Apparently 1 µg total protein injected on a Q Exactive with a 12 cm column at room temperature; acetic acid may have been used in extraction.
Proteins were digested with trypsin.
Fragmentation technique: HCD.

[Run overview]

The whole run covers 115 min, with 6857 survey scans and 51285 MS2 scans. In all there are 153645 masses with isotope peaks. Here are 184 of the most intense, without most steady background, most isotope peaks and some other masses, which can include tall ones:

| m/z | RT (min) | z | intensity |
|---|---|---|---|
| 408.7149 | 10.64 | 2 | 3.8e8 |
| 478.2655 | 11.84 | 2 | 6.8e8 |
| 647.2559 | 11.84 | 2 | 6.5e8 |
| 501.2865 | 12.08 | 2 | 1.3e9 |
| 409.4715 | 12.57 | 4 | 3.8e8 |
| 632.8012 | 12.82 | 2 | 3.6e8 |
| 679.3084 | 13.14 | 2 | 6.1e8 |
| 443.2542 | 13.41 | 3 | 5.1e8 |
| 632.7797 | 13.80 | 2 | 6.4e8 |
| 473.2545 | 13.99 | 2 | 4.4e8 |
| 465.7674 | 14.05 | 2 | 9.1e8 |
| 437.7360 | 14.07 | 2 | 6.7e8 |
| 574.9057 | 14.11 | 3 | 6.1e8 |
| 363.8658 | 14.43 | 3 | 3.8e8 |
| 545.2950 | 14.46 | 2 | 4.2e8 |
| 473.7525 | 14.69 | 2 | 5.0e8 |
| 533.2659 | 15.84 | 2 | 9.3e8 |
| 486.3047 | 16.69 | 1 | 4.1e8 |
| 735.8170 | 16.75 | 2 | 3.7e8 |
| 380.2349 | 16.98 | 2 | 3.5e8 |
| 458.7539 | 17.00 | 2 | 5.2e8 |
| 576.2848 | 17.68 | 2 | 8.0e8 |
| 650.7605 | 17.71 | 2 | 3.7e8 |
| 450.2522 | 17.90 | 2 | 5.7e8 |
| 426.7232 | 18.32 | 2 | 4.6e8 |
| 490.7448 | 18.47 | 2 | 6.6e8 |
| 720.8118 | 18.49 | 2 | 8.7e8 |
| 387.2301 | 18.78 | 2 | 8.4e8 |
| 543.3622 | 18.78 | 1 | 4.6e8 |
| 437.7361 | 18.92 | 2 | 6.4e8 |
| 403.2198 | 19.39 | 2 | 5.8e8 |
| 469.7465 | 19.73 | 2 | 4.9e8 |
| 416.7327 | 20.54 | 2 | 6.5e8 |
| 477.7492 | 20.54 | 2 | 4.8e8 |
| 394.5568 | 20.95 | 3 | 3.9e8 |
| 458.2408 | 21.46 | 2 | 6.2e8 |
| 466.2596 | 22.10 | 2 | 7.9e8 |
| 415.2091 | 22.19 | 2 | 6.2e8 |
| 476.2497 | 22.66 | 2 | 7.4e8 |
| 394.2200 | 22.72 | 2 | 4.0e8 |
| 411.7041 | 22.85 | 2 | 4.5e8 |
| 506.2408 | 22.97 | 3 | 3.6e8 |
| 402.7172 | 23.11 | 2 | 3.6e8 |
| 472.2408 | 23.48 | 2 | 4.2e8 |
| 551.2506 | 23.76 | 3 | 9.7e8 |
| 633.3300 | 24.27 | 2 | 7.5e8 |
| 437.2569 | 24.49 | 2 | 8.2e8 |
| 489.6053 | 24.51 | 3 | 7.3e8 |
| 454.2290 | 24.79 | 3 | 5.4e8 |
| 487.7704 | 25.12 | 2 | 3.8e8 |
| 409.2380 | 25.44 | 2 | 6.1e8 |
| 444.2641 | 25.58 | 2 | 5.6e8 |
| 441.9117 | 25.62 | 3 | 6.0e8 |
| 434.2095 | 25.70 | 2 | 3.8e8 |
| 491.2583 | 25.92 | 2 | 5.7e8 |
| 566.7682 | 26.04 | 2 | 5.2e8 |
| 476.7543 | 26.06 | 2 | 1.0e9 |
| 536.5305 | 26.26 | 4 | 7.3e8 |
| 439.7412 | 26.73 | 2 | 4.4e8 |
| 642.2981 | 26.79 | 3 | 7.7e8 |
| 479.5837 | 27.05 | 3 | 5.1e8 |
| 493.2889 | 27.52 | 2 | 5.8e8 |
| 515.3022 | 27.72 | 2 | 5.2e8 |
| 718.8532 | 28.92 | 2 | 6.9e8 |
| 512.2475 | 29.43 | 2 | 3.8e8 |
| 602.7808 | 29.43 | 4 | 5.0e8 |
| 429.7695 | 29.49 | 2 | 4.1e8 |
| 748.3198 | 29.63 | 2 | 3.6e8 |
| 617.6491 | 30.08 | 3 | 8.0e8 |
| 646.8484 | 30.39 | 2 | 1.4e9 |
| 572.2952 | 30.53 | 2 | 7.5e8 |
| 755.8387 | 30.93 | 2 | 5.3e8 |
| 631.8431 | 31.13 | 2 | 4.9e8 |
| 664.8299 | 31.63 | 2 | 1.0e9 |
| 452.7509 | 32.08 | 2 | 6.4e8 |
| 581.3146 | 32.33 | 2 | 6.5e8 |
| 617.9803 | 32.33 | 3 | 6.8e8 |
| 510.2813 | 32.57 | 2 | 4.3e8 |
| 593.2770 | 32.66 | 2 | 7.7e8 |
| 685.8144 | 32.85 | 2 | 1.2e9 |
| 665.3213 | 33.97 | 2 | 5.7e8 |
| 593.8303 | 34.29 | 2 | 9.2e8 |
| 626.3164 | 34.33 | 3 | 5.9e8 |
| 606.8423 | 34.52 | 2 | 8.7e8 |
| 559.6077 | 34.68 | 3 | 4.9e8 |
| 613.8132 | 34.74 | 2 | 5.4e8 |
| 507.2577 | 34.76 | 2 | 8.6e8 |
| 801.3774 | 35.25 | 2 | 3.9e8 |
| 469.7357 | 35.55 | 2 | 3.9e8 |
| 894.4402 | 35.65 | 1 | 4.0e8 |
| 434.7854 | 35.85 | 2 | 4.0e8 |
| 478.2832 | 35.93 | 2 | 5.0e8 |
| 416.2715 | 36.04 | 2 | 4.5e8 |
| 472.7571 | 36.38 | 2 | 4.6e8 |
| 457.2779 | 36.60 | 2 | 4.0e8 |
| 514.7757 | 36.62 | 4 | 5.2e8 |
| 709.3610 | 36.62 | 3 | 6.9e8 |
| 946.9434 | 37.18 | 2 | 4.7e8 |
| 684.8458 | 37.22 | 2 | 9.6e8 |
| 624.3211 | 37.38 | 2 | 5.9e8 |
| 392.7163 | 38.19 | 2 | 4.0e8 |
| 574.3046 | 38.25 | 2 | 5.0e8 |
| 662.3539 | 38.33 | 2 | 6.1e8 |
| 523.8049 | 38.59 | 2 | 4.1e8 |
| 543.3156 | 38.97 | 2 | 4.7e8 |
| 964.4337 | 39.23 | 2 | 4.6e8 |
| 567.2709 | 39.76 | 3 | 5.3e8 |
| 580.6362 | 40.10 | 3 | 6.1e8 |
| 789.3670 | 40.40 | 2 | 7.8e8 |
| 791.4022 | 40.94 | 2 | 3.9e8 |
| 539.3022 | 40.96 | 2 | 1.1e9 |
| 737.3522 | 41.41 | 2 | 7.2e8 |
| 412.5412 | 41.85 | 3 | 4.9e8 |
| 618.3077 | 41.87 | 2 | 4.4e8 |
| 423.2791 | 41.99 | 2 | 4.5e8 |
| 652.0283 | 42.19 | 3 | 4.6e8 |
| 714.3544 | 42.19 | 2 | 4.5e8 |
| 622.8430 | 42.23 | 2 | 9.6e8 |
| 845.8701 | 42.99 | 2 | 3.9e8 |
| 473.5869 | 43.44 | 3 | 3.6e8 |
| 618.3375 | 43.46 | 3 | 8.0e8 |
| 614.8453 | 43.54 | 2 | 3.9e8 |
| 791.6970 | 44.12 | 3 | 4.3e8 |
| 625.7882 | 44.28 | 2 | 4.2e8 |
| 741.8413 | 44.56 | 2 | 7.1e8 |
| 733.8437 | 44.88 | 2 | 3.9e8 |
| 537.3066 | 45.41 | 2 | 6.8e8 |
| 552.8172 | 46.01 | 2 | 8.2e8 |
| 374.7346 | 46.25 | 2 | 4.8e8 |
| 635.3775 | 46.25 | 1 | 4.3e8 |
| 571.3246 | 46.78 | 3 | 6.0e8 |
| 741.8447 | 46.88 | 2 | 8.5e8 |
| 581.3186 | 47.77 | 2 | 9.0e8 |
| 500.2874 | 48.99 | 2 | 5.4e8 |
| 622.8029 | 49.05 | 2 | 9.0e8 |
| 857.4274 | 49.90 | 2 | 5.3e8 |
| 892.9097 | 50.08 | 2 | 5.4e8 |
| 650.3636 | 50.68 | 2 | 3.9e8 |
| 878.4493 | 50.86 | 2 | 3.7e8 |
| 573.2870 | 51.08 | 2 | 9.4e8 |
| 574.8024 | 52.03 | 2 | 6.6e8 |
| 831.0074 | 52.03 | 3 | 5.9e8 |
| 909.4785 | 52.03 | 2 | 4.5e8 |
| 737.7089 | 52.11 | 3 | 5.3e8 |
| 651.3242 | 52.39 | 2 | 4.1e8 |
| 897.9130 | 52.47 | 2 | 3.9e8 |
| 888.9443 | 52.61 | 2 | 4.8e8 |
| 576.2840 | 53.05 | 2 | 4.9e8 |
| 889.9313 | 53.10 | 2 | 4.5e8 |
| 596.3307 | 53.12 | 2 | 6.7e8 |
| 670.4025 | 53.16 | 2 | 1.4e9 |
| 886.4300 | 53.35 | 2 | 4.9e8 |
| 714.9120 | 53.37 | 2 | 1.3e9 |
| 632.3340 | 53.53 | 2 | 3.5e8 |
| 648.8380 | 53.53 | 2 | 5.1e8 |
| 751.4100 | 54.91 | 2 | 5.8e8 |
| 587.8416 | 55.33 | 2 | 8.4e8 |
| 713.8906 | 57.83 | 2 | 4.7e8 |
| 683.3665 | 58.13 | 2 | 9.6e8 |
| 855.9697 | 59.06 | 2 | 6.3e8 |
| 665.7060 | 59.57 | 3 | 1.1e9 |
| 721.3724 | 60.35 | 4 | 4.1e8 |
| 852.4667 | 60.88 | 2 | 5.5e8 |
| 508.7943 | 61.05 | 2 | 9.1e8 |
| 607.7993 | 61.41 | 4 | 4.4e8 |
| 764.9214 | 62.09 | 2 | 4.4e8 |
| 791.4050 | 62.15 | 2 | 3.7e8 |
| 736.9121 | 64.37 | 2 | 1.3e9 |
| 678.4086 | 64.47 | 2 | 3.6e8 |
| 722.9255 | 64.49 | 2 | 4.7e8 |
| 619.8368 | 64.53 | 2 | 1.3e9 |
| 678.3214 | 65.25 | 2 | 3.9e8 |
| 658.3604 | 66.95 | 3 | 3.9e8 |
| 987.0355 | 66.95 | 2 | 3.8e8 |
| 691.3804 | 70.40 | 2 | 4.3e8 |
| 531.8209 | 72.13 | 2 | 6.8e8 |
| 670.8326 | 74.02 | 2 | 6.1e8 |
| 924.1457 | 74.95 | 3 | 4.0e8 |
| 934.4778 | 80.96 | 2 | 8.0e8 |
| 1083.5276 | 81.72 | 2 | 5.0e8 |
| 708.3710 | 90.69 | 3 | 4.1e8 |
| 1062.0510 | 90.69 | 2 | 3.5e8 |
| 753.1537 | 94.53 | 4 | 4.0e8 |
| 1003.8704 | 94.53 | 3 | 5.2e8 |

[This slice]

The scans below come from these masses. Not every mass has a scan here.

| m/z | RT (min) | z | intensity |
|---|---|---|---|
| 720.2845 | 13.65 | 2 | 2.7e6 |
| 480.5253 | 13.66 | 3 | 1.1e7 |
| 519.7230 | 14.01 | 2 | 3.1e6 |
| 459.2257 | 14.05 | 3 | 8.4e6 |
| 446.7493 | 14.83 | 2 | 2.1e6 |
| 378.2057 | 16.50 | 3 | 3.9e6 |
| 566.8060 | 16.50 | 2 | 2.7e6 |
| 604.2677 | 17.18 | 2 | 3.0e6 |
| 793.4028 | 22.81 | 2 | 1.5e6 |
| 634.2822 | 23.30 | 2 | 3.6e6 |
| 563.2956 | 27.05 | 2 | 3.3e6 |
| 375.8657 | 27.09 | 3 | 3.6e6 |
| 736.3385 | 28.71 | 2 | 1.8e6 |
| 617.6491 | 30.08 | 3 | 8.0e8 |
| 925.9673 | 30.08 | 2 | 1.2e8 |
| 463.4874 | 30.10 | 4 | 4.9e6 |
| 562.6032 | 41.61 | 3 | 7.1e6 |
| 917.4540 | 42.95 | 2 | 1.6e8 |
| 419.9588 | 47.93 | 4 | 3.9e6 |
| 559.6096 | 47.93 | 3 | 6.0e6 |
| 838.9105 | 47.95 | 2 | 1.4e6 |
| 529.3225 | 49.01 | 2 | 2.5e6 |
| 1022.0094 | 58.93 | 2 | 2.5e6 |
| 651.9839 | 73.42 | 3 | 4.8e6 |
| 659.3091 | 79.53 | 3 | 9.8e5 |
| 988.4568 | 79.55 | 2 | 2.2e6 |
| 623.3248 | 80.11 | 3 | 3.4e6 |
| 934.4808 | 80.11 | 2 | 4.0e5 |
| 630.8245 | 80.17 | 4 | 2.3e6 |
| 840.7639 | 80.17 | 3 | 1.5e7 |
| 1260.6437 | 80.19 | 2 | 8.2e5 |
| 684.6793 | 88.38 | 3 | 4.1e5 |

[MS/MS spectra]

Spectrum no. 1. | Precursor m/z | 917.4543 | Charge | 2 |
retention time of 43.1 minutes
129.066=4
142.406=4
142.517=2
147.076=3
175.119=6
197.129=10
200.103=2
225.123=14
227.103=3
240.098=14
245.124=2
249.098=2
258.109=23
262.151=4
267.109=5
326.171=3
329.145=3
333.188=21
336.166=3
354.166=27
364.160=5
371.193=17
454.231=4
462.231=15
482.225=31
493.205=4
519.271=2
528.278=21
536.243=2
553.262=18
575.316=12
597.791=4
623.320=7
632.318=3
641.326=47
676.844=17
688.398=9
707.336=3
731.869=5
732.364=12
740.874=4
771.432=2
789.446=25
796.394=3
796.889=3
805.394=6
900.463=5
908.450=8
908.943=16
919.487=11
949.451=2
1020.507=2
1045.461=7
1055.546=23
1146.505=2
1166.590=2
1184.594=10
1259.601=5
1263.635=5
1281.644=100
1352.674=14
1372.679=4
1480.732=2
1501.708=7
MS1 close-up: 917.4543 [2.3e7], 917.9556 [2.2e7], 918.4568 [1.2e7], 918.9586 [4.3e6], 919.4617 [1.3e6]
Candidates:
- [-17.0265]-QIEQAPEHETLLEASR (0.99)
Annotation:
y1: 175.12
y2: 262.15
y3: 333.19
y4: 462.23
y5: 575.32
y6: 688.40
y7: 789.45
y9: 1055.55
y9 2+: 528.28
y10: 1184.59
y11: 1281.64
y11 2+: 641.33
y12: 1352.67
y12 2+: 676.84
y13: 1480.73
y13 2+: 740.87
y14 2+: 805.39
b2: 225.12
b3: 354.17
b4: 482.23
b5: 553.26
b9: 1045.46
b10: 1146.51
b11: 1259.60
b12: 1372.68
b13: 1501.71
y2-NH3: 245.12
y7-H2O: 771.43
y9-H2O 2+: 519.27
y10-H2O: 1166.59
y11-H2O: 1263.64
y11-H2O 2+: 632.32
y13-H2O 2+: 731.87
y13-NH3 2+: 732.36
y14-H2O 2+: 796.39
y14-NH3 2+: 796.89
a2: 197.13
a3: 326.17
a4: 454.23
prec-H2O 2+: 908.45
prec-NH3 2+: 908.94
QA internal: 200.10
PE internal: 227.10
EQ-H2O internal: 240.10
EH-H2O internal: 249.10
EQ internal: 258.11
EH internal: 267.11
EQA internal: 329.15
PEH internal: 364.16
IEQ internal: 371.19
PEHE internal: 493.21
PEHETL internal: 707.34

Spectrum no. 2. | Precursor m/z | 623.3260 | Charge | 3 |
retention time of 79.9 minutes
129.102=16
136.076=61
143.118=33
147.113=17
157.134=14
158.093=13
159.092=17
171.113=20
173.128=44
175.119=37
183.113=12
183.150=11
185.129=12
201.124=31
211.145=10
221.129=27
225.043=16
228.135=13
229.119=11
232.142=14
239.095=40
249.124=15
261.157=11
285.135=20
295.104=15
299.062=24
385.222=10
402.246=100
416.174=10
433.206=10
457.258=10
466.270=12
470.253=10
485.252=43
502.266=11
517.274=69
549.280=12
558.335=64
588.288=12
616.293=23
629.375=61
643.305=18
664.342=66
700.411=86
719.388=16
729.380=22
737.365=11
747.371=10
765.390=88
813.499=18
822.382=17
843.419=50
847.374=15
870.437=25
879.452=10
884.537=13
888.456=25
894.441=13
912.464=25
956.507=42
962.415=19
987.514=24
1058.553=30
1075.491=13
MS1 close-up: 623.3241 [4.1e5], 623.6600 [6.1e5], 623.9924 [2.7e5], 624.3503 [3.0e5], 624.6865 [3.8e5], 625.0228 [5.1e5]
Candidates:
- TVFHMLNLFTFDGIGR (0.99)
Annotation:
y1: 175.12
y2: 232.14
y4: 402.25
y5: 517.27
y6: 664.34
y7: 765.39
y8: 912.46
b2: 201.12
b4: 485.25
b5: 616.29
b6: 729.38
b7: 843.42
b8: 956.51
y1-NH3: 158.09
y4-NH3: 385.22
y8-H2O: 894.44
b2-H2O: 183.11
a2: 173.13
a4: 457.26
GI-CO internal: 143.12
GI internal: 171.11
FT-CO internal: 221.13
LN internal: 228.14
FT internal: 249.12
FH internal: 285.14
FHM internal: 416.17
FDGI internal: 433.21

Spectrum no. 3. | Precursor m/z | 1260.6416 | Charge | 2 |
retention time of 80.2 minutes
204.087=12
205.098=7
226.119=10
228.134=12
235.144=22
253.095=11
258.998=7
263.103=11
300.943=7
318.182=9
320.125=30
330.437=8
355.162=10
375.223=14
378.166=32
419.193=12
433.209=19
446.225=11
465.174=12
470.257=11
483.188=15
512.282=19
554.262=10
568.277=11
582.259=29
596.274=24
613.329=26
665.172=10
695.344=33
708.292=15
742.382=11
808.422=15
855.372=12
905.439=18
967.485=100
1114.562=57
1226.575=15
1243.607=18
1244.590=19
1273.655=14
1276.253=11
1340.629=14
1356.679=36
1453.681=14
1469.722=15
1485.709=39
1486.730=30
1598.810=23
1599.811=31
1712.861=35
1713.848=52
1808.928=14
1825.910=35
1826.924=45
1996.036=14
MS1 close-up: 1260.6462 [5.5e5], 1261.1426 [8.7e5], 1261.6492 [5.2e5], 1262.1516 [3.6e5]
Candidates:
- VYDFGILNLELEFPQETHDLK (0.99)
Annotation:
y3: 375.22
y4: 512.28
y5: 613.33
y6: 742.38
y8: 967.49
y9: 1114.56
y10: 1243.61
y11: 1356.68
y12: 1485.71
y13: 1598.81
y14: 1712.86
y15: 1825.91
y17: 1996.04
b3: 378.17
b5: 582.26
b6: 695.34
b7: 808.42
y10-NH3: 1226.58
y15-NH3: 1808.93
b8-NH3: 905.44
a2: 235.14
a5: 554.26
FG internal: 205.10
PQ internal: 226.12
LN internal: 228.13
HD internal: 253.10
DF internal: 263.10
FGI internal: 318.18
DFG internal: 320.13
PQE internal: 355.16
DFGI internal: 433.21
YDFG internal: 483.19
PQETHD internal: 708.29
y13 isotope: 1599.81
y15 isotope: 1826.92

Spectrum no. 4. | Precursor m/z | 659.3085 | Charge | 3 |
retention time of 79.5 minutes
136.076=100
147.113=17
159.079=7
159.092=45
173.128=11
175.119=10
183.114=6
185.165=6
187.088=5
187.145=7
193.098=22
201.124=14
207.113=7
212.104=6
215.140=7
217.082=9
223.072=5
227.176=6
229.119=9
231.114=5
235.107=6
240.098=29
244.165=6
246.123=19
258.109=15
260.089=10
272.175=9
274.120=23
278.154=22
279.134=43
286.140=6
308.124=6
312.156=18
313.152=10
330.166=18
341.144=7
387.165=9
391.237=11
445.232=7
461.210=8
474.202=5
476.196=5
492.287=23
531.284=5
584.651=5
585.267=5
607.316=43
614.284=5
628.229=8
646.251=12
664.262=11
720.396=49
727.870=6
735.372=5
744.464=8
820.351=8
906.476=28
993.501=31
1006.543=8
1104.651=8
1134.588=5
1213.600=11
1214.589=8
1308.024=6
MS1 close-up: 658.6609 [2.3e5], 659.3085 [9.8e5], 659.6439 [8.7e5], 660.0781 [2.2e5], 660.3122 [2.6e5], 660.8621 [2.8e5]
Candidates:
- EQFSDGVGYSWIDTLMK (0.99)
Annotation:
y1: 147.11
y2: 278.15
y3: 391.24
y4: 492.29
y5: 607.32
y6: 720.40
y7: 906.48
y8: 993.50
y10: 1213.60
b2: 258.11
b6: 664.26
b8: 820.35
y7-NH3 2+: 445.23
b2-H2O: 240.10
b3-H2O: 387.17
b4-H2O: 474.20
b6-H2O: 646.25
TL-CO internal: 187.15
ID-CO internal: 201.12
FS-CO internal: 207.11
TL internal: 215.14
DT internal: 217.08
ID internal: 229.12
FS internal: 235.11
SW-CO internal: 246.12
SDG internal: 260.09
SW internal: 274.12
GYS internal: 308.12
IDT-H2O internal: 312.16
IDT internal: 330.17
DTLM internal: 461.21
immonium Y: 136.08
immonium W: 159.09

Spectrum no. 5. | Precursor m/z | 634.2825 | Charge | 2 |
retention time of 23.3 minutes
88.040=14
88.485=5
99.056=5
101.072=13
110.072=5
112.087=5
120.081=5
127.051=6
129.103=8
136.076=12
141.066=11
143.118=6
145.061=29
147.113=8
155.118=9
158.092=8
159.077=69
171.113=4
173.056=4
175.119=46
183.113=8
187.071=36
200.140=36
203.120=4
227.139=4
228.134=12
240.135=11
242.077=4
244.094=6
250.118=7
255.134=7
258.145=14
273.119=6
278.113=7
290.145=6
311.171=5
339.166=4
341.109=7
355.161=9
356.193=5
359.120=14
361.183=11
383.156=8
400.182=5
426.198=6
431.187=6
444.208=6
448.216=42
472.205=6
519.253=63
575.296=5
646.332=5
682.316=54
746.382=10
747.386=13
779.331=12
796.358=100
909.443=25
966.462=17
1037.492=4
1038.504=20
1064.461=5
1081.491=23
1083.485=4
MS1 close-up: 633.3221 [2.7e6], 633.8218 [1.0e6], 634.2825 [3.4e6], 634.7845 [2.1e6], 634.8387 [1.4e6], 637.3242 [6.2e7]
Candidates:
- DAN[+0.9840]GINYASADR (0.99)
Annotation:
y1: 175.12
y2: 290.15
y3: 361.18
y4: 448.22
y5: 519.25
y6: 682.32
y7: 796.36
y8: 909.44
y9: 966.46
y10: 1081.49
b2: 187.07
b4: 359.12
b5: 472.21
y1-NH3: 158.09
y2-NH3: 273.12
y4-NH3: 431.19
y7-NH3: 779.33
y10-NH3: 1064.46
b4-H2O: 341.11
a1: 88.04
a2: 159.08
a5: 444.21
GI-CO internal: 143.12
N[+0.9840]G-CO internal: 145.06
GI internal: 171.11
N[+0.9840]G internal: 173.06
IN-CO internal: 200.14
IN internal: 228.13
AN[+0.9840]G internal: 244.09
NY-CO internal: 250.12
NY internal: 278.11
N[+0.9840]GIN internal: 400.18
immonium R-NH3: 112.09
immonium Y: 136.08

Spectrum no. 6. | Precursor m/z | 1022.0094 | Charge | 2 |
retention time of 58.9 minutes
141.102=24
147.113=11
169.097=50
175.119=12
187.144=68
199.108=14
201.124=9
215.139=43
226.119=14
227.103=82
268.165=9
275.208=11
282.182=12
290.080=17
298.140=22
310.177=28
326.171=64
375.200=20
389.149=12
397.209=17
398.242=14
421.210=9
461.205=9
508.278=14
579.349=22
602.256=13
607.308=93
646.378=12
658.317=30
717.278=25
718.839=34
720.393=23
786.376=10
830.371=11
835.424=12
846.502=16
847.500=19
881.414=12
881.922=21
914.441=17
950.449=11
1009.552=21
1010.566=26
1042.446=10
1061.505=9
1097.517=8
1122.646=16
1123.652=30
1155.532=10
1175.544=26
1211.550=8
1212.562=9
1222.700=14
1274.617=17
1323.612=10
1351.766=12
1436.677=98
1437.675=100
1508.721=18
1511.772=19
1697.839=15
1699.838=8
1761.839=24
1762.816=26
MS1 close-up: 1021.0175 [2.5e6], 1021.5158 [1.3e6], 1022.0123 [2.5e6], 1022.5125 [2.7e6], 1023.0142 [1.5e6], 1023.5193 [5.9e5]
Candidates:
- APIPEVPQNFDDIPAEYK (0.99)
Annotation:
y1: 147.11
y2: 310.18
y5: 607.31
y6: 720.39
y7: 835.42
y8: 950.45
y9: 1097.52
y10: 1211.55
y12: 1436.68
y12 2+: 718.84
y15: 1761.84
y15 2+: 881.41
b2: 169.10
b3: 282.18
b5: 508.28
b12: 1323.61
y3-H2O: 421.21
a2: 141.10
PAE internal: 298.14
PEV internal: 326.17
DIPA internal: 397.21
PAEY internal: 461.21
PQNFD internal: 602.26
y15 2+ isotope: 881.92
y10 isotope: 1212.56
y12 isotope: 1437.68

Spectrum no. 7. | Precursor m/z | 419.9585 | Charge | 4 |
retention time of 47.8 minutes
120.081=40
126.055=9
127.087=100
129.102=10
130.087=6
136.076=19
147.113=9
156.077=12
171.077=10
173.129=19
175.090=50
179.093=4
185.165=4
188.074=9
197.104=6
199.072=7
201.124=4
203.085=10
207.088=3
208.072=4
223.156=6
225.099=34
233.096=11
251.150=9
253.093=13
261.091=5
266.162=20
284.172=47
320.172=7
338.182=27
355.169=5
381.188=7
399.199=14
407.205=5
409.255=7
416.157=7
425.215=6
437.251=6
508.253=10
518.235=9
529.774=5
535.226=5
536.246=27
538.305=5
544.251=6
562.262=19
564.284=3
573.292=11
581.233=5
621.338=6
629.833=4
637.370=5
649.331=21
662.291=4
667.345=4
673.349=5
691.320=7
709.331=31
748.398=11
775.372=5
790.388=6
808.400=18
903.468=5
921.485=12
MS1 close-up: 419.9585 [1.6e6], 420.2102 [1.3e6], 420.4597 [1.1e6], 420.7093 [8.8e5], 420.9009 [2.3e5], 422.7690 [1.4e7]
Candidates:
- AMESLSHLVFYDHK (0.99)
Annotation:
y1: 147.11
y2: 284.17
y3: 399.20
y4: 562.26
y5: 709.33
y5 2+: 355.17
y6: 808.40
y7: 921.49
y8 2+: 529.77
y9 2+: 573.29
y10 2+: 629.83
y11 2+: 673.35
b2: 203.09
y1-H2O: 129.10
y1-NH3: 130.09
y2-H2O: 266.16
y3-H2O: 381.19
y4-H2O: 544.25
y5-H2O: 691.32
y6-H2O: 790.39
y7-H2O: 903.47
y9-H2O 2+: 564.28
a2: 175.09
SL-CO internal: 173.13
SH-CO internal: 197.10
SL internal: 201.12
SH-H2O internal: 207.09
HL-CO internal: 223.16
SH internal: 225.10
ME-CO internal: 233.10
HL internal: 251.15
DH internal: 253.09
ME internal: 261.09
LSH-H2O internal: 320.17
LSH internal: 338.18
YDH internal: 416.16
SLSH internal: 425.22
SHLV internal: 437.25
immonium F: 120.08
immonium Y: 136.08

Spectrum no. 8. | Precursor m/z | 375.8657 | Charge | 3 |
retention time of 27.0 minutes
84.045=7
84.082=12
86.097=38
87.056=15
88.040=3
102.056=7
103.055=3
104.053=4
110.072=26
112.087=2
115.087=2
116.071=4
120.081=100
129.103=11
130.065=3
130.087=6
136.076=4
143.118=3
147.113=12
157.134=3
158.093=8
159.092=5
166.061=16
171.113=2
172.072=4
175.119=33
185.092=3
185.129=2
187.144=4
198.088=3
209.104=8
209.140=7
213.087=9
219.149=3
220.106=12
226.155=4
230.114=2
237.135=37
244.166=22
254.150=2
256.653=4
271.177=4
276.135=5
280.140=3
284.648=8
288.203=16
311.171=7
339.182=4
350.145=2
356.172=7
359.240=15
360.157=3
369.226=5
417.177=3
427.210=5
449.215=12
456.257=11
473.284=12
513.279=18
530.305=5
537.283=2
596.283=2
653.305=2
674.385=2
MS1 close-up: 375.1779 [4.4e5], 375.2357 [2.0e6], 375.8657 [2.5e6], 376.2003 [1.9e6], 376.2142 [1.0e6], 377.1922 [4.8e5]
Candidates:
- VHPDFGNALR (0.99)
Annotation:
y1: 175.12
y2: 288.20
y3: 359.24
y4: 473.28
y5: 530.31
b2: 237.14
b4: 449.22
b5: 596.28
b6: 653.31
y1-NH3: 158.09
y2-NH3: 271.18
y4-NH3: 456.26
y5-NH3: 513.28
a2: 209.14
AL-CO internal: 157.13
GN internal: 172.07
PD-CO internal: 185.09
AL internal: 185.13
PD internal: 213.09
HPD internal: 350.15
PDF internal: 360.16
PDFG internal: 417.18
immonium L/I: 86.10
immonium N: 87.06
immonium D: 88.04
immonium H: 110.07
immonium R-NH3: 112.09
immonium F: 120.08

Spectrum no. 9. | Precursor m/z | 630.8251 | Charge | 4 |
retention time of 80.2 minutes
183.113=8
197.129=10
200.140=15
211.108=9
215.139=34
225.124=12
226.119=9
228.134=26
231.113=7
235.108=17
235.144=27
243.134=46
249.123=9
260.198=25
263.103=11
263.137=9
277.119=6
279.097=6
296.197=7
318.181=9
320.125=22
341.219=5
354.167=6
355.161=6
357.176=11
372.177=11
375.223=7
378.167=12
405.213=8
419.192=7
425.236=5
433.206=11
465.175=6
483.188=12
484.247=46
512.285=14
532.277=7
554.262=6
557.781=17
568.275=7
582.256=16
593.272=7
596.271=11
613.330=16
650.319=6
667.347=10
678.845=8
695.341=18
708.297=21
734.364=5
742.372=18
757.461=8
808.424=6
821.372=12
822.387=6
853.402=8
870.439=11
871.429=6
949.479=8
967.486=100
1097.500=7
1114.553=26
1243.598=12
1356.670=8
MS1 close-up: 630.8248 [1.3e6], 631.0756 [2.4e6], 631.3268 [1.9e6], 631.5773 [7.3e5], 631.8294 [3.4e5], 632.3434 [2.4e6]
The same neutral mass as scan 3, in a different charge state and at about the same time. Shared peaks include scan 3's y3, y4, y5, y6, y8, y9, y10 and y11.
Candidates:
- VYDFGILNLELEFPQETHDLK (0.99)
Annotation:
y2: 260.20
y3: 375.22
y4: 512.29
y5: 613.33
y6: 742.37
y7: 870.44
y8: 967.49
y8 2+: 484.25
y9: 1114.55
y9 2+: 557.78
y10: 1243.60
y11: 1356.67
y11 2+: 678.85
b2: 263.14
b3: 378.17
b5: 582.26
b6: 695.34
b7: 808.42
y7-NH3: 853.40
y8-H2O: 949.48
y12-H2O 2+: 734.36
a2: 235.14
a5: 554.26
a6: 667.35
LN-CO internal: 200.14
LE-CO internal: 215.14
LE-H2O internal: 225.12
PQ internal: 226.12
LN internal: 228.13
DF-CO internal: 235.11
LE internal: 243.13
EF-CO internal: 249.12
DF internal: 263.10
EF internal: 277.12
YD internal: 279.10
FGI internal: 318.18
DFG internal: 320.13
ILN internal: 341.22
ELE-H2O internal: 354.17
PQE internal: 355.16
NLE internal: 357.18
ELE internal: 372.18
DFGI internal: 433.21
YDFG internal: 483.19
PQETH internal: 593.27
PQETHD internal: 708.30

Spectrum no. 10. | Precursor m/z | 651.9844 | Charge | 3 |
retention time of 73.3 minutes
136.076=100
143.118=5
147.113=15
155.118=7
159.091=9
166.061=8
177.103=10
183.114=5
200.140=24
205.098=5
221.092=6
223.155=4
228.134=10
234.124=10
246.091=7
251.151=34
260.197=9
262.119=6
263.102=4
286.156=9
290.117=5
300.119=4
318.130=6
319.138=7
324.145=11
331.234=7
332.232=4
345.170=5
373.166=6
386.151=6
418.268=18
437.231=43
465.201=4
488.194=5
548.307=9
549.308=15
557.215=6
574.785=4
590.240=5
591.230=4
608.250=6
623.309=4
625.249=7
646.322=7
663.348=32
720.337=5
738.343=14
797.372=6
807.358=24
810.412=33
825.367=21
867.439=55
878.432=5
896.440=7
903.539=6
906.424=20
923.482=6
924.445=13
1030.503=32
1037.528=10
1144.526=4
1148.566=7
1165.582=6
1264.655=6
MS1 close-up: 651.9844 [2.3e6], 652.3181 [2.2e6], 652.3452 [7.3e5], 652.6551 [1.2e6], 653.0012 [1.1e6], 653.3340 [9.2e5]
Candidates:
- IHWWDSVYGFNMSAIK (0.99)
Annotation:
y1: 147.11
y2: 260.20
y3: 331.23
y4: 418.27
y5: 549.31
y6: 663.35
y7: 810.41
y8: 867.44
y9: 1030.50
b2: 251.15
b3: 437.23
b4: 623.31
b5: 738.34
b6: 825.37
b7: 924.45
b9: 1144.53
y6-NH3: 646.32
b6-H2O: 807.36
b7-H2O: 906.42
a2: 223.16
a6: 797.37
a7: 896.44
GF-CO internal: 177.10
GF internal: 205.10
YG internal: 221.09
FN-CO internal: 234.12
NM internal: 246.09
FN internal: 262.12
MSA internal: 290.12
GFN internal: 319.14
HW internal: 324.15
WW-CO internal: 345.17
WW internal: 373.17
DSVY internal: 465.20
WWD internal: 488.19
HWWD internal: 625.25
immonium Y: 136.08
immonium W: 159.09

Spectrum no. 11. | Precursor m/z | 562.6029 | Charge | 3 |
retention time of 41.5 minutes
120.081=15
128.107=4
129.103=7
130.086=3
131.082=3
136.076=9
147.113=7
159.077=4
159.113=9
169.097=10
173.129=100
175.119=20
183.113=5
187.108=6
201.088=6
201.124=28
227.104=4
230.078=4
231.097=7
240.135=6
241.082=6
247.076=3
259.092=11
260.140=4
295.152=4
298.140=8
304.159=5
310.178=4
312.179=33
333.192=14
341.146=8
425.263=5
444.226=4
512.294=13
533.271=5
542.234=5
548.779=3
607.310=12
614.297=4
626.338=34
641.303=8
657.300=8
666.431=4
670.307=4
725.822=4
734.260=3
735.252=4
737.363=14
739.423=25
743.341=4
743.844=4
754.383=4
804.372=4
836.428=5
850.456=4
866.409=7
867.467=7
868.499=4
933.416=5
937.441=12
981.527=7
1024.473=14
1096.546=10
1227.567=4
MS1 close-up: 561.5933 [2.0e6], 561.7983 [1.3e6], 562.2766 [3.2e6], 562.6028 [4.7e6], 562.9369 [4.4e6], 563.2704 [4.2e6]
Candidates:
- SLEEMDNQLNSLHR (0.99)
Annotation:
y1: 175.12
y2: 312.18
y3: 425.26
y4: 512.29
y5: 626.34
y6: 739.42
y8: 981.53
y9: 1096.55
y9 2+: 548.78
y10 2+: 614.30
y12 2+: 743.34
b2: 201.12
y2-NH3: 295.15
y7-NH3: 850.46
y11-NH3 2+: 670.31
b2-H2O: 183.11
a2: 173.13
DN internal: 230.08
EE-CO internal: 231.10
EE-H2O internal: 241.08
MD internal: 247.08
EE internal: 259.09
y12 2+ isotope: 743.84

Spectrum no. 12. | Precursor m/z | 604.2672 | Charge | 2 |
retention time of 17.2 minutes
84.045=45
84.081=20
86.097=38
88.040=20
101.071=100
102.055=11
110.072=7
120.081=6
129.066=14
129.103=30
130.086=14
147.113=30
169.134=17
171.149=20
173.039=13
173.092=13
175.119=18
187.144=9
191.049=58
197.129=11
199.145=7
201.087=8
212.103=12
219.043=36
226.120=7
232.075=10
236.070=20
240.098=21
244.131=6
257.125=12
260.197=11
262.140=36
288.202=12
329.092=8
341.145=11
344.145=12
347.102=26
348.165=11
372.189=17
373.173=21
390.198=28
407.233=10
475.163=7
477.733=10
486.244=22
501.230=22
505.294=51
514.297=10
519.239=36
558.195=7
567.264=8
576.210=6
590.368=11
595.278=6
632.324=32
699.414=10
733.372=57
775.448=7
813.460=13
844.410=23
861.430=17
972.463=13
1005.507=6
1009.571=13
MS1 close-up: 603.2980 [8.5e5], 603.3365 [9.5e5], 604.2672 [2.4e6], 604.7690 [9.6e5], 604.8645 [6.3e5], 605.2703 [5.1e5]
Candidates:
- DCQQTLEQDK (0.99)
Annotation:
y1: 147.11
y2: 262.14
y3: 390.20
y4: 519.24
y5: 632.32
y6: 733.37
y7: 861.43
b2: 219.04
b3: 347.10
b4: 475.16
b5: 576.21
y1-H2O: 129.10
y1-NH3: 130.09
y2-H2O: 244.13
y3-H2O: 372.19
y3-NH3: 373.17
y4-H2O: 501.23
y7-NH3: 844.41
y8-NH3: 972.46
y8-H2O 2+: 486.24
b3-H2O: 329.09
b5-H2O: 558.20
a1: 88.04
a2: 191.05
CQ internal: 232.08
QQ internal: 257.13
immonium E-H2O: 84.05
immonium K-NH3: 84.08
immonium L/I: 86.10
immonium Q: 101.07
immonium E: 102.06

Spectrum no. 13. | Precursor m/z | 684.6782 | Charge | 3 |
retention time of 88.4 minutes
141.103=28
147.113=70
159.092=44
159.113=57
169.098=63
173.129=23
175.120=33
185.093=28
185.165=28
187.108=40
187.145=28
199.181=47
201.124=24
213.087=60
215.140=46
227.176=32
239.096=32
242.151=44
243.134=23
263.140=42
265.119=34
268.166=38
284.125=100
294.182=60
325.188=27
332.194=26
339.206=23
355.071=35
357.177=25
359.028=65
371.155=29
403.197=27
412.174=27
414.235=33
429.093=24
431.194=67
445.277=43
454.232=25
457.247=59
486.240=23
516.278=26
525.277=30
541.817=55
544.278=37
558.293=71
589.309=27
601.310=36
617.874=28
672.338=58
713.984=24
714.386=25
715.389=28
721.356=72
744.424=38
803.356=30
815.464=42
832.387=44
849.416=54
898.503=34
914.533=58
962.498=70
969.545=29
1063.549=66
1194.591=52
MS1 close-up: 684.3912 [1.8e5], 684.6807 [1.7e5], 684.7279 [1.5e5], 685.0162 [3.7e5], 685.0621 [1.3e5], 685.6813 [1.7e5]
Candidates:
- VSPDAFLQMTLQYTYFK (0.99)
Annotation:
y1: 147.11
y2: 294.18
y3: 457.25
y4: 558.29
y5: 721.36
y6: 849.42
y7: 962.50
y8: 1063.55
y9: 1194.59
b2: 187.11
y6-NH3: 832.39
b2-H2O: 169.10
a2: 159.11
PDA internal: 284.13
SPDA internal: 371.16
PDAF internal: 431.19
PDAFL internal: 544.28
PDAFLQ internal: 672.34
Likely also present: LLEMNLLAAPAVADAILANK (3+, m/z 684.39): b2 227.18, y3 332.19, y4 445.28, b6 714.39, y7 744.42, y8 815.46, b8 898.50, y9 914.53, b9 969.55

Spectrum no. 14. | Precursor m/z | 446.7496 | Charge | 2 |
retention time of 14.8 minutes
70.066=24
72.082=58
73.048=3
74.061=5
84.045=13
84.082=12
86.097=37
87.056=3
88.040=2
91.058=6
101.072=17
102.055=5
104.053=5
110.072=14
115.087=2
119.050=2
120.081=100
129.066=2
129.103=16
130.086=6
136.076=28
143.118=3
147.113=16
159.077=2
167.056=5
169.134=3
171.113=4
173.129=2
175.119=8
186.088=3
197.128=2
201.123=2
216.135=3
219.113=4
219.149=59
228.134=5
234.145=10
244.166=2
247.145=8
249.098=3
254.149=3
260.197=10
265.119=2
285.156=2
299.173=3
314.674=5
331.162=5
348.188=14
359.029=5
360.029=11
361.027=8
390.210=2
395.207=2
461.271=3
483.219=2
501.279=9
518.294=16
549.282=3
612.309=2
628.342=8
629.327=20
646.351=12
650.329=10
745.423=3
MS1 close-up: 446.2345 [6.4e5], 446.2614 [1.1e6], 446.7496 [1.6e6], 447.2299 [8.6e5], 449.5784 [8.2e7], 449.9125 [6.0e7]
Candidates:
- FVQGINSK (0.99)
Annotation:
y1: 147.11
y2: 234.15
y3: 348.19
y4: 461.27
y5: 518.29
y6: 646.35
y7: 745.42
b2: 247.15
y1-H2O: 129.10
y1-NH3: 130.09
y2-H2O: 216.14
y3-NH3: 331.16
y6-H2O: 628.34
y6-NH3: 629.33
y6-H2O 2+: 314.67
a2: 219.15
GI-CO internal: 143.12
GI internal: 171.11
QG internal: 186.09
VQ internal: 228.13
VQG internal: 285.16
QGI internal: 299.17
immonium V: 72.08
immonium Q-NH3: 84.05
immonium K-NH3: 84.08
immonium L/I: 86.10
immonium N: 87.06
immonium Q: 101.07
immonium F: 120.08

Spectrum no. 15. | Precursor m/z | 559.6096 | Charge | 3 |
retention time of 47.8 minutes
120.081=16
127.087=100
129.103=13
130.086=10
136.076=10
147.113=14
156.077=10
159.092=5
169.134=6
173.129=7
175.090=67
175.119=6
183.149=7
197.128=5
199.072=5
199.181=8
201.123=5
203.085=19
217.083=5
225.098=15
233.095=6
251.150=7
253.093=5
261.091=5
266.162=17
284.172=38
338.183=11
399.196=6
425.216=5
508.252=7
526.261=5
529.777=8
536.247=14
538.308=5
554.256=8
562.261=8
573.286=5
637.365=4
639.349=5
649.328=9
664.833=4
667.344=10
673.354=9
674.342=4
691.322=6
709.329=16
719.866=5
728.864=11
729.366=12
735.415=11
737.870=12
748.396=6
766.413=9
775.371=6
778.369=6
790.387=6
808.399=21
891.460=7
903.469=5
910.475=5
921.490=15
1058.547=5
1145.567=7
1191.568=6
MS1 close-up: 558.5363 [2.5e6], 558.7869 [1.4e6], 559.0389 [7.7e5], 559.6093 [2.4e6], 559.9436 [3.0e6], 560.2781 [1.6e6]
The same neutral mass as scan 7, at another charge and at about the same time. The peaks in common include scan 7's y3, y4, y5, y6, y7, y8 2+, y9 2+ and y11 2+.
Candidates:
- AMESLSHLVFYDHK (0.99)
Annotation:
y1: 147.11
y2: 284.17
y3: 399.20
y4: 562.26
y5: 709.33
y6: 808.40
y7: 921.49
y8: 1058.55
y8 2+: 529.78
y9: 1145.57
y9 2+: 573.29
y11 2+: 673.35
y12 2+: 737.87
b2: 203.09
y1-H2O: 129.10
y1-NH3: 130.09
y2-H2O: 266.16
y5-H2O: 691.32
y6-H2O: 790.39
y7-H2O: 903.47
y11-NH3 2+: 664.83
y12-H2O 2+: 728.86
y12-NH3 2+: 729.37
a2: 175.09
SL-CO internal: 173.13
ES-H2O internal: 199.07
SL internal: 201.12
ES internal: 217.08
SH internal: 225.10
ME-CO internal: 233.10
HL internal: 251.15
DH internal: 253.09
ME internal: 261.09
LSH internal: 338.18
SLSH internal: 425.22
immonium F: 120.08
immonium Y: 136.08

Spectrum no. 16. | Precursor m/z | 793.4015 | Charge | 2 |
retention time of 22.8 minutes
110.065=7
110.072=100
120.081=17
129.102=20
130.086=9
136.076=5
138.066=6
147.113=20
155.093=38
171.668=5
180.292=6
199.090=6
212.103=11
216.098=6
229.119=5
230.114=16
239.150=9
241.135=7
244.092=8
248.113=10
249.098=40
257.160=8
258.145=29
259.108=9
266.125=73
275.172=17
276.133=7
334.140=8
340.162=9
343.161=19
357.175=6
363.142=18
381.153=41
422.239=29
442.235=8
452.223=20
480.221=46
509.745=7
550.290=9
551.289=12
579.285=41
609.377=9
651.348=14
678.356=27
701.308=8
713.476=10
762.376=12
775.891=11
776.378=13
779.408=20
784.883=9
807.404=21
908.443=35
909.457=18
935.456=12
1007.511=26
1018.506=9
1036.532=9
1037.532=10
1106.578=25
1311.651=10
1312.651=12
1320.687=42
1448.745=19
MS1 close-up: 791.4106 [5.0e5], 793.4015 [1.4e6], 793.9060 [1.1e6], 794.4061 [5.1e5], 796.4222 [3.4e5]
Candidates:
- HQDVVVEQTQFQK (0.99)
Annotation:
y1: 147.11
y2: 275.17
y3: 422.24
y4: 550.29
y5: 651.35
y6: 779.41
y7: 908.44
y8: 1007.51
y9: 1106.58
y11: 1320.69
y12: 1448.75
b2: 266.13
b3: 381.15
b4: 480.22
b5: 579.29
b6: 678.36
b7: 807.40
b8: 935.46
b11: 1311.65
y1-H2O: 129.10
y1-NH3: 130.09
y2-H2O: 257.16
y2-NH3: 258.15
y6-NH3: 762.38
b2-H2O: 248.11
b2-NH3: 249.10
b3-H2O: 363.14
b9-H2O: 1018.51
b9-H2O 2+: 509.75
a4: 452.22
prec-NH3 2+: 784.88
QT-H2O internal: 212.10
QD-CO internal: 216.10
VE internal: 229.12
QT internal: 230.11
QD internal: 244.09
QF internal: 276.13
QDV internal: 343.16
VEQ internal: 357.18
immonium H: 110.07
immonium F: 120.08
b11 isotope: 1312.65

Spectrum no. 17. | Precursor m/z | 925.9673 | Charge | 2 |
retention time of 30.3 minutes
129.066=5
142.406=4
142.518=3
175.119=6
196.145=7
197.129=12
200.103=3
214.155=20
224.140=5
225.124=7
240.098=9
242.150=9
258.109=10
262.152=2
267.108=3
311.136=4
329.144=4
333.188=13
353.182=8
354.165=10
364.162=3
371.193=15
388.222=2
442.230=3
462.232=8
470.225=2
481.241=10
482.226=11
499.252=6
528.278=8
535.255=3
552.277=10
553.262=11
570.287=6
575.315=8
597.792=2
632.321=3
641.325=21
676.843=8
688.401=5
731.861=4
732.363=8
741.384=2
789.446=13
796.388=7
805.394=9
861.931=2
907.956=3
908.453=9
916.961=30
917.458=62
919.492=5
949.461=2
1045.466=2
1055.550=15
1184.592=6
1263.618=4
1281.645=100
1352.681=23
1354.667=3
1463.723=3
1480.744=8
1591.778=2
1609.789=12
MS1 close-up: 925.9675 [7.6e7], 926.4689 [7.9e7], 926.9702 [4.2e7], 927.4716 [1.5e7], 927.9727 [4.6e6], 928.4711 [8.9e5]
Against scan 1, this peptide measures about 17.03 Da heavier. Shared peaks include scan 1's y9 2+, y10, y11, y11 2+, y12, y12 2+, y13 and y14 2+. Shifted by that mass: scan 1's b2 to 242.15, b3 to 371.19, b4 to 499.25, b5 to 570.29.
Candidates:
- QIEQAPEHETLLEASR (0.99)
Annotation:
y1: 175.12
y2: 262.15
y3: 333.19
y4: 462.23
y5: 575.32
y6: 688.40
y7: 789.45
y9: 1055.55
y9 2+: 528.28
y10: 1184.59
y11: 1281.65
y11 2+: 641.33
y12: 1352.68
y12 2+: 676.84
y13: 1480.74
y14: 1609.79
y14 2+: 805.39
y15 2+: 861.93
b2: 242.15
b3: 371.19
b4: 499.25
b5: 570.29
b7: 796.39
y11-H2O 2+: 632.32
y13-NH3: 1463.72
y13-H2O 2+: 731.86
y13-NH3 2+: 732.36
y14-H2O: 1591.78
b2-H2O: 224.14
b2-NH3: 225.12
b3-H2O: 353.18
b3-NH3: 354.17
b4-H2O: 481.24
b4-NH3: 482.23
b5-H2O: 552.28
b5-NH3: 553.26
b9-NH3: 1045.47
a2: 214.16
prec-H2O 2+: 916.96
prec-NH3 2+: 917.46
QA internal: 200.10
EQ-H2O internal: 240.10
EQ internal: 258.11
EH internal: 267.11
EQA-H2O internal: 311.14
EQA internal: 329.14
PEH internal: 364.16
IEQA internal: 442.23

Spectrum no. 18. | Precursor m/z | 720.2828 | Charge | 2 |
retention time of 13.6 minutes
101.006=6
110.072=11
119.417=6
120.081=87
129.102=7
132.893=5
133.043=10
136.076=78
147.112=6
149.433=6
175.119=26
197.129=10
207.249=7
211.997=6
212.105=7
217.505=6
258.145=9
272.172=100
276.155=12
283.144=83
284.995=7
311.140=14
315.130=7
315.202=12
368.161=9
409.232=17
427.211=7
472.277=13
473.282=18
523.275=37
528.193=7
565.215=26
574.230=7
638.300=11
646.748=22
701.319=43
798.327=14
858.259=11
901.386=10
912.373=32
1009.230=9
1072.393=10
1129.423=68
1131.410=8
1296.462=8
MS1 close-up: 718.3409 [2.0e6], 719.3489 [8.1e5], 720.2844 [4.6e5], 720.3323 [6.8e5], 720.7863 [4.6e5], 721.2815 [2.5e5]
Candidates:
- FYGC[+57.0215]NC[+57.0215]DNHPR (0.99)
Annotation:
y1: 175.12
y2: 272.17
y3: 409.23
y4: 523.28
y5: 638.30
y6: 798.33
y7: 912.37
y8: 1072.39
y9: 1129.42
y9 2+: 565.22
y10 2+: 646.75
b2: 311.14
b3: 368.16
b4: 528.19
a2: 283.14
immonium H: 110.07
immonium F: 120.08
immonium C(cam): 133.04
immonium Y: 136.08

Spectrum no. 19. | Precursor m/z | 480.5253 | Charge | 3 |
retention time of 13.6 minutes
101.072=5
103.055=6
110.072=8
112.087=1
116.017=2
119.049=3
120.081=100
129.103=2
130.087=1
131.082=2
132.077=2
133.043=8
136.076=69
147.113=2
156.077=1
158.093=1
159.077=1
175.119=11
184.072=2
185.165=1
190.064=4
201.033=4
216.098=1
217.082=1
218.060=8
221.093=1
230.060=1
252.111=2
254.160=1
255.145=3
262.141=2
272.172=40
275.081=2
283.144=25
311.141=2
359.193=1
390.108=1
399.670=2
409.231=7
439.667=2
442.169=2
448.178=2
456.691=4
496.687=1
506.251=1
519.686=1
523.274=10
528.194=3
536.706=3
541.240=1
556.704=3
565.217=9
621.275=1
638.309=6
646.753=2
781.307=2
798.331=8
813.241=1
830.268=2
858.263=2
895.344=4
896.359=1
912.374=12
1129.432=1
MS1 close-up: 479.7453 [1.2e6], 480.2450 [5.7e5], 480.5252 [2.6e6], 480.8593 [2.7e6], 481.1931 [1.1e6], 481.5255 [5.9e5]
Same neutral mass as scan 18, at another charge and at about the same time. The peaks in common include scan 18's y2, y3, y4, y6, y7, y9, y9 2+ and y10 2+.
Candidates:
- FYGC[+57.0215]NC[+57.0215]DNHPR (0.99)
Annotation:
y1: 175.12
y2: 272.17
y3: 409.23
y4: 523.27
y4 2+: 262.14
y6: 798.33
y6 2+: 399.67
y7: 912.37
y7 2+: 456.69
y8 2+: 536.71
y9: 1129.43
y9 2+: 565.22
y10 2+: 646.75
b2: 311.14
b4: 528.19
y1-NH3: 158.09
y2-H2O: 254.16
y2-NH3: 255.15
y4-NH3: 506.25
y5-NH3: 621.28
y6-NH3: 781.31
y7-NH3: 895.34
y7-NH3 2+: 448.18
y9-NH3 2+: 556.70
a2: 283.14
GC[+57.0215]-CO internal: 190.06
GC[+57.0215] internal: 218.06
YG internal: 221.09
NH internal: 252.11
C[+57.0215]N internal: 275.08
NC[+57.0215]D internal: 390.11
immonium H: 110.07
immonium R-NH3: 112.09
immonium F: 120.08
immonium C(cam): 133.04
immonium Y: 136.08

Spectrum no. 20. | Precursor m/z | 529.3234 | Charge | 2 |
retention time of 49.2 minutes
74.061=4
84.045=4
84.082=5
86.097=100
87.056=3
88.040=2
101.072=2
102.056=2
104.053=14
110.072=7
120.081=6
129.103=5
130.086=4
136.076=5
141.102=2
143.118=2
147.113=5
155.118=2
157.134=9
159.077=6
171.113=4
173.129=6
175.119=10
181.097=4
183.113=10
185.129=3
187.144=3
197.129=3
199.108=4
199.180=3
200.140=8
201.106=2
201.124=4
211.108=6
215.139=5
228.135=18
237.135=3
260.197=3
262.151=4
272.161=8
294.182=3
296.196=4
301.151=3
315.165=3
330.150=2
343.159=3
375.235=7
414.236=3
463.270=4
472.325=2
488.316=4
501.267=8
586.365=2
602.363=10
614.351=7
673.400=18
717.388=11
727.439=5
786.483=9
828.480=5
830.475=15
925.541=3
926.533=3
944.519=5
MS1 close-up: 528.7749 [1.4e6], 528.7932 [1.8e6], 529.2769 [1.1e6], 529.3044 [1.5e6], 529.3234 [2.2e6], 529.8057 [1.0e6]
Candidates:
- TGLISNLIAR (0.99)
Annotation:
y1: 175.12
y4: 472.33
y5: 586.37
y6: 673.40
y7: 786.48
b2: 159.08
b3: 272.16
a1: 74.06
ISN internal: 315.17
immonium L/I: 86.10
immonium N: 87.06
Likely also present: LNLDNIISR (2+, m/z 529.30): b2 228.14, y2 262.15, y3 375.24, y4 488.32, y5 602.36, y6 717.39, y7 830.48, y8 944.52

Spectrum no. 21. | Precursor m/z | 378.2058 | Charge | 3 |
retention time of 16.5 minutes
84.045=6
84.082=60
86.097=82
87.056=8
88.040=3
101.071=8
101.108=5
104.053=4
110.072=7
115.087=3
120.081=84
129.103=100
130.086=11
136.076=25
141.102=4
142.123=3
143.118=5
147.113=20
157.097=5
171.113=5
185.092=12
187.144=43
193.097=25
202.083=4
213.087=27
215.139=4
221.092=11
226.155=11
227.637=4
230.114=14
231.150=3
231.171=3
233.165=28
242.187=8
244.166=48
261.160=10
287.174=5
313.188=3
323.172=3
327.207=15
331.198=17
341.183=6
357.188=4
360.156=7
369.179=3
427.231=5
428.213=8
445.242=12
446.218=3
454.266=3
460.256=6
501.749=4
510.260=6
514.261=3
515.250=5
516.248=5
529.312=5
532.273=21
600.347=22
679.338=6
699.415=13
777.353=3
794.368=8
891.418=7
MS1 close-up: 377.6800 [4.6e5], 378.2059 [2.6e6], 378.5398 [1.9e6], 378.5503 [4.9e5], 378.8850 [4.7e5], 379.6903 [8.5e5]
Candidates:
- LKPDFSNSPK (0.99)
Annotation:
y1: 147.11
y2: 244.17
y3: 331.20
y4: 445.24
y5: 532.27
y6: 679.34
y7: 794.37
y8: 891.42
y8 2+: 446.22
y9 2+: 510.26
b2: 242.19
b4: 454.27
b4 2+: 227.64
y1-H2O: 129.10
y1-NH3: 130.09
y2-H2O: 226.16
y3-H2O: 313.19
y3-H2O 2+: 157.10
y4-H2O: 427.23
y4-NH3: 428.21
y5-H2O: 514.26
y5-NH3: 515.25
y9-NH3 2+: 501.75
SP internal: 185.09
SN internal: 202.08
PD internal: 213.09
KPD internal: 341.18
PDF internal: 360.16
immonium K-NH3: 84.08
immonium L/I: 86.10
immonium N: 87.06
immonium D: 88.04
immonium K: 101.11
immonium F: 120.08

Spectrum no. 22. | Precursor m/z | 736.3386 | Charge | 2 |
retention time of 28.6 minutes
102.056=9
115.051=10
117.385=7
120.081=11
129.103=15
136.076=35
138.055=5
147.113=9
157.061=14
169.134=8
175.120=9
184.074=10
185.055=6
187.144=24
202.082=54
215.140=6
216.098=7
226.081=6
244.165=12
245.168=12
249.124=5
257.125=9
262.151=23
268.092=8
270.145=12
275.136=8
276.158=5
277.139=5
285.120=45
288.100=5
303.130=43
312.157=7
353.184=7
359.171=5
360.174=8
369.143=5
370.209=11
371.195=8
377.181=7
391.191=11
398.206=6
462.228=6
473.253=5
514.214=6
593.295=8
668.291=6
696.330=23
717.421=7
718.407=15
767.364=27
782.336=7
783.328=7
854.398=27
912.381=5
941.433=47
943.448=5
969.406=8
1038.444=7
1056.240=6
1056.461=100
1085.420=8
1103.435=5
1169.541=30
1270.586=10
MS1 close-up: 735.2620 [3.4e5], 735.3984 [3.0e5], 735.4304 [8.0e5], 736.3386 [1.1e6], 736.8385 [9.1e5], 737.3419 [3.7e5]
Candidates:
- SNTIDSSASFAESR (0.99)
Annotation:
y1: 175.12
y2: 262.15
y3: 391.19
y4: 462.23
y6: 696.33
y7: 767.36
y8: 854.40
y9: 941.43
y10: 1056.46
y11: 1169.54
y12: 1270.59
b2: 202.08
b3: 303.13
y10-H2O: 1038.44
b2-H2O: 184.07
b2-NH3: 185.06
b3-H2O: 285.12
b4-H2O: 398.21
b5-NH3: 514.21
a3: 275.14
TI-CO internal: 187.14
TI internal: 215.14
NT internal: 216.10
ASFA internal: 377.18
immonium E: 102.06
immonium F: 120.08

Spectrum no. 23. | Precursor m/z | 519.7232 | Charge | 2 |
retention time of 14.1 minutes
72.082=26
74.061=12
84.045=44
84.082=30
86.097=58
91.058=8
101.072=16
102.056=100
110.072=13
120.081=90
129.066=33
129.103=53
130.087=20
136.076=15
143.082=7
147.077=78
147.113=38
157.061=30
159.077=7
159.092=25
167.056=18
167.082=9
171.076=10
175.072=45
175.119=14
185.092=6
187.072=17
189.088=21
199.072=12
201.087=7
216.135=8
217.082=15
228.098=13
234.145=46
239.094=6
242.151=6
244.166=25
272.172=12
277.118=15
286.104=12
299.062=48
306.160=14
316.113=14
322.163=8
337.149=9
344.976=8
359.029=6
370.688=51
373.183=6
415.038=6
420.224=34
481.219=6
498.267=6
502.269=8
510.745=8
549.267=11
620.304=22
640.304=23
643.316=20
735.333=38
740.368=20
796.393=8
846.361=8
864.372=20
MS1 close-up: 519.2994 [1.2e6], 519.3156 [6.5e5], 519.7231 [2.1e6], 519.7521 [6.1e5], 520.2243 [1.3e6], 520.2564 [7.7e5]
Candidates:
- SSEDAEWSK (0.99)
Annotation:
y1: 147.11
y2: 234.15
y3: 420.22
y4: 549.27
y5: 620.30
y6: 735.33
y7: 864.37
b2: 175.07
y1-H2O: 129.10
y1-NH3: 130.09
y2-H2O: 216.14
y7-H2O: 846.36
b2-H2O: 157.06
b3-H2O: 286.10
a2: 147.08
EDA internal: 316.11
immonium E-H2O: 84.05
immonium K-NH3: 84.08
immonium E: 102.06
immonium W: 159.09

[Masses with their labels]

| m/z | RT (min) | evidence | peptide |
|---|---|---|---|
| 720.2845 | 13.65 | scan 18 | FYGC[+57.0215]NC[+57.0215]DNHPR |
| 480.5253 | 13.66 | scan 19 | FYGC[+57.0215]NC[+57.0215]DNHPR |
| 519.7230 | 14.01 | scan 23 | SSEDAEWSK |
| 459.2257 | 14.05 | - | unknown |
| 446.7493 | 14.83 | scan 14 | FVQGINSK |
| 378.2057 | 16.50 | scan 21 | LKPDFSNSPK |
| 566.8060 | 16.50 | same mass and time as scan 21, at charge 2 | LKPDFSNSPK |
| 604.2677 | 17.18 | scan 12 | DCQQTLEQDK |
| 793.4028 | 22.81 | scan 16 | HQDVVVEQTQFQK |
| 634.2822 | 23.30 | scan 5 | DAN[+0.9840]GINYASADR |
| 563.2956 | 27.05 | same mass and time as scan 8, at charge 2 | VHPDFGNALR |
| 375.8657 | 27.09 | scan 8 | VHPDFGNALR |
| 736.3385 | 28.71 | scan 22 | SNTIDSSASFAESR |
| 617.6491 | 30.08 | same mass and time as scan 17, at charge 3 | QIEQAPEHETLLEASR |
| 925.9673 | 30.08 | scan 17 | QIEQAPEHETLLEASR |
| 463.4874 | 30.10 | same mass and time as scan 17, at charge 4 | QIEQAPEHETLLEASR |
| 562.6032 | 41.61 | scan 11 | SLEEMDNQLNSLHR |
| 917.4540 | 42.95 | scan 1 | [-17.0265]-QIEQAPEHETLLEASR |
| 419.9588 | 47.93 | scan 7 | AMESLSHLVFYDHK |
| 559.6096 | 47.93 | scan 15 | AMESLSHLVFYDHK |
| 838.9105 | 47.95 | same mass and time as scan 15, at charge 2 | AMESLSHLVFYDHK |
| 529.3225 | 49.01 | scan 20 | TGLISNLIAR |
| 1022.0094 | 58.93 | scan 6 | APIPEVPQNFDDIPAEYK |
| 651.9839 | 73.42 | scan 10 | IHWWDSVYGFNMSAIK |
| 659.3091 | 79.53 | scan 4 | EQFSDGVGYSWIDTLMK |
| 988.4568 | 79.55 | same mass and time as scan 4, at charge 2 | EQFSDGVGYSWIDTLMK |
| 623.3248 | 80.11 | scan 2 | TVFHMLNLFTFDGIGR |
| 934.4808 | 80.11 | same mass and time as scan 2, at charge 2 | TVFHMLNLFTFDGIGR |
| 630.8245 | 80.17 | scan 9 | VYDFGILNLELEFPQETHDLK |
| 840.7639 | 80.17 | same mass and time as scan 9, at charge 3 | VYDFGILNLELEFPQETHDLK |
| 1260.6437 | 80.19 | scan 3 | VYDFGILNLELEFPQETHDLK |
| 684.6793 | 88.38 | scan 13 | VSPDAFLQMTLQYTYFK |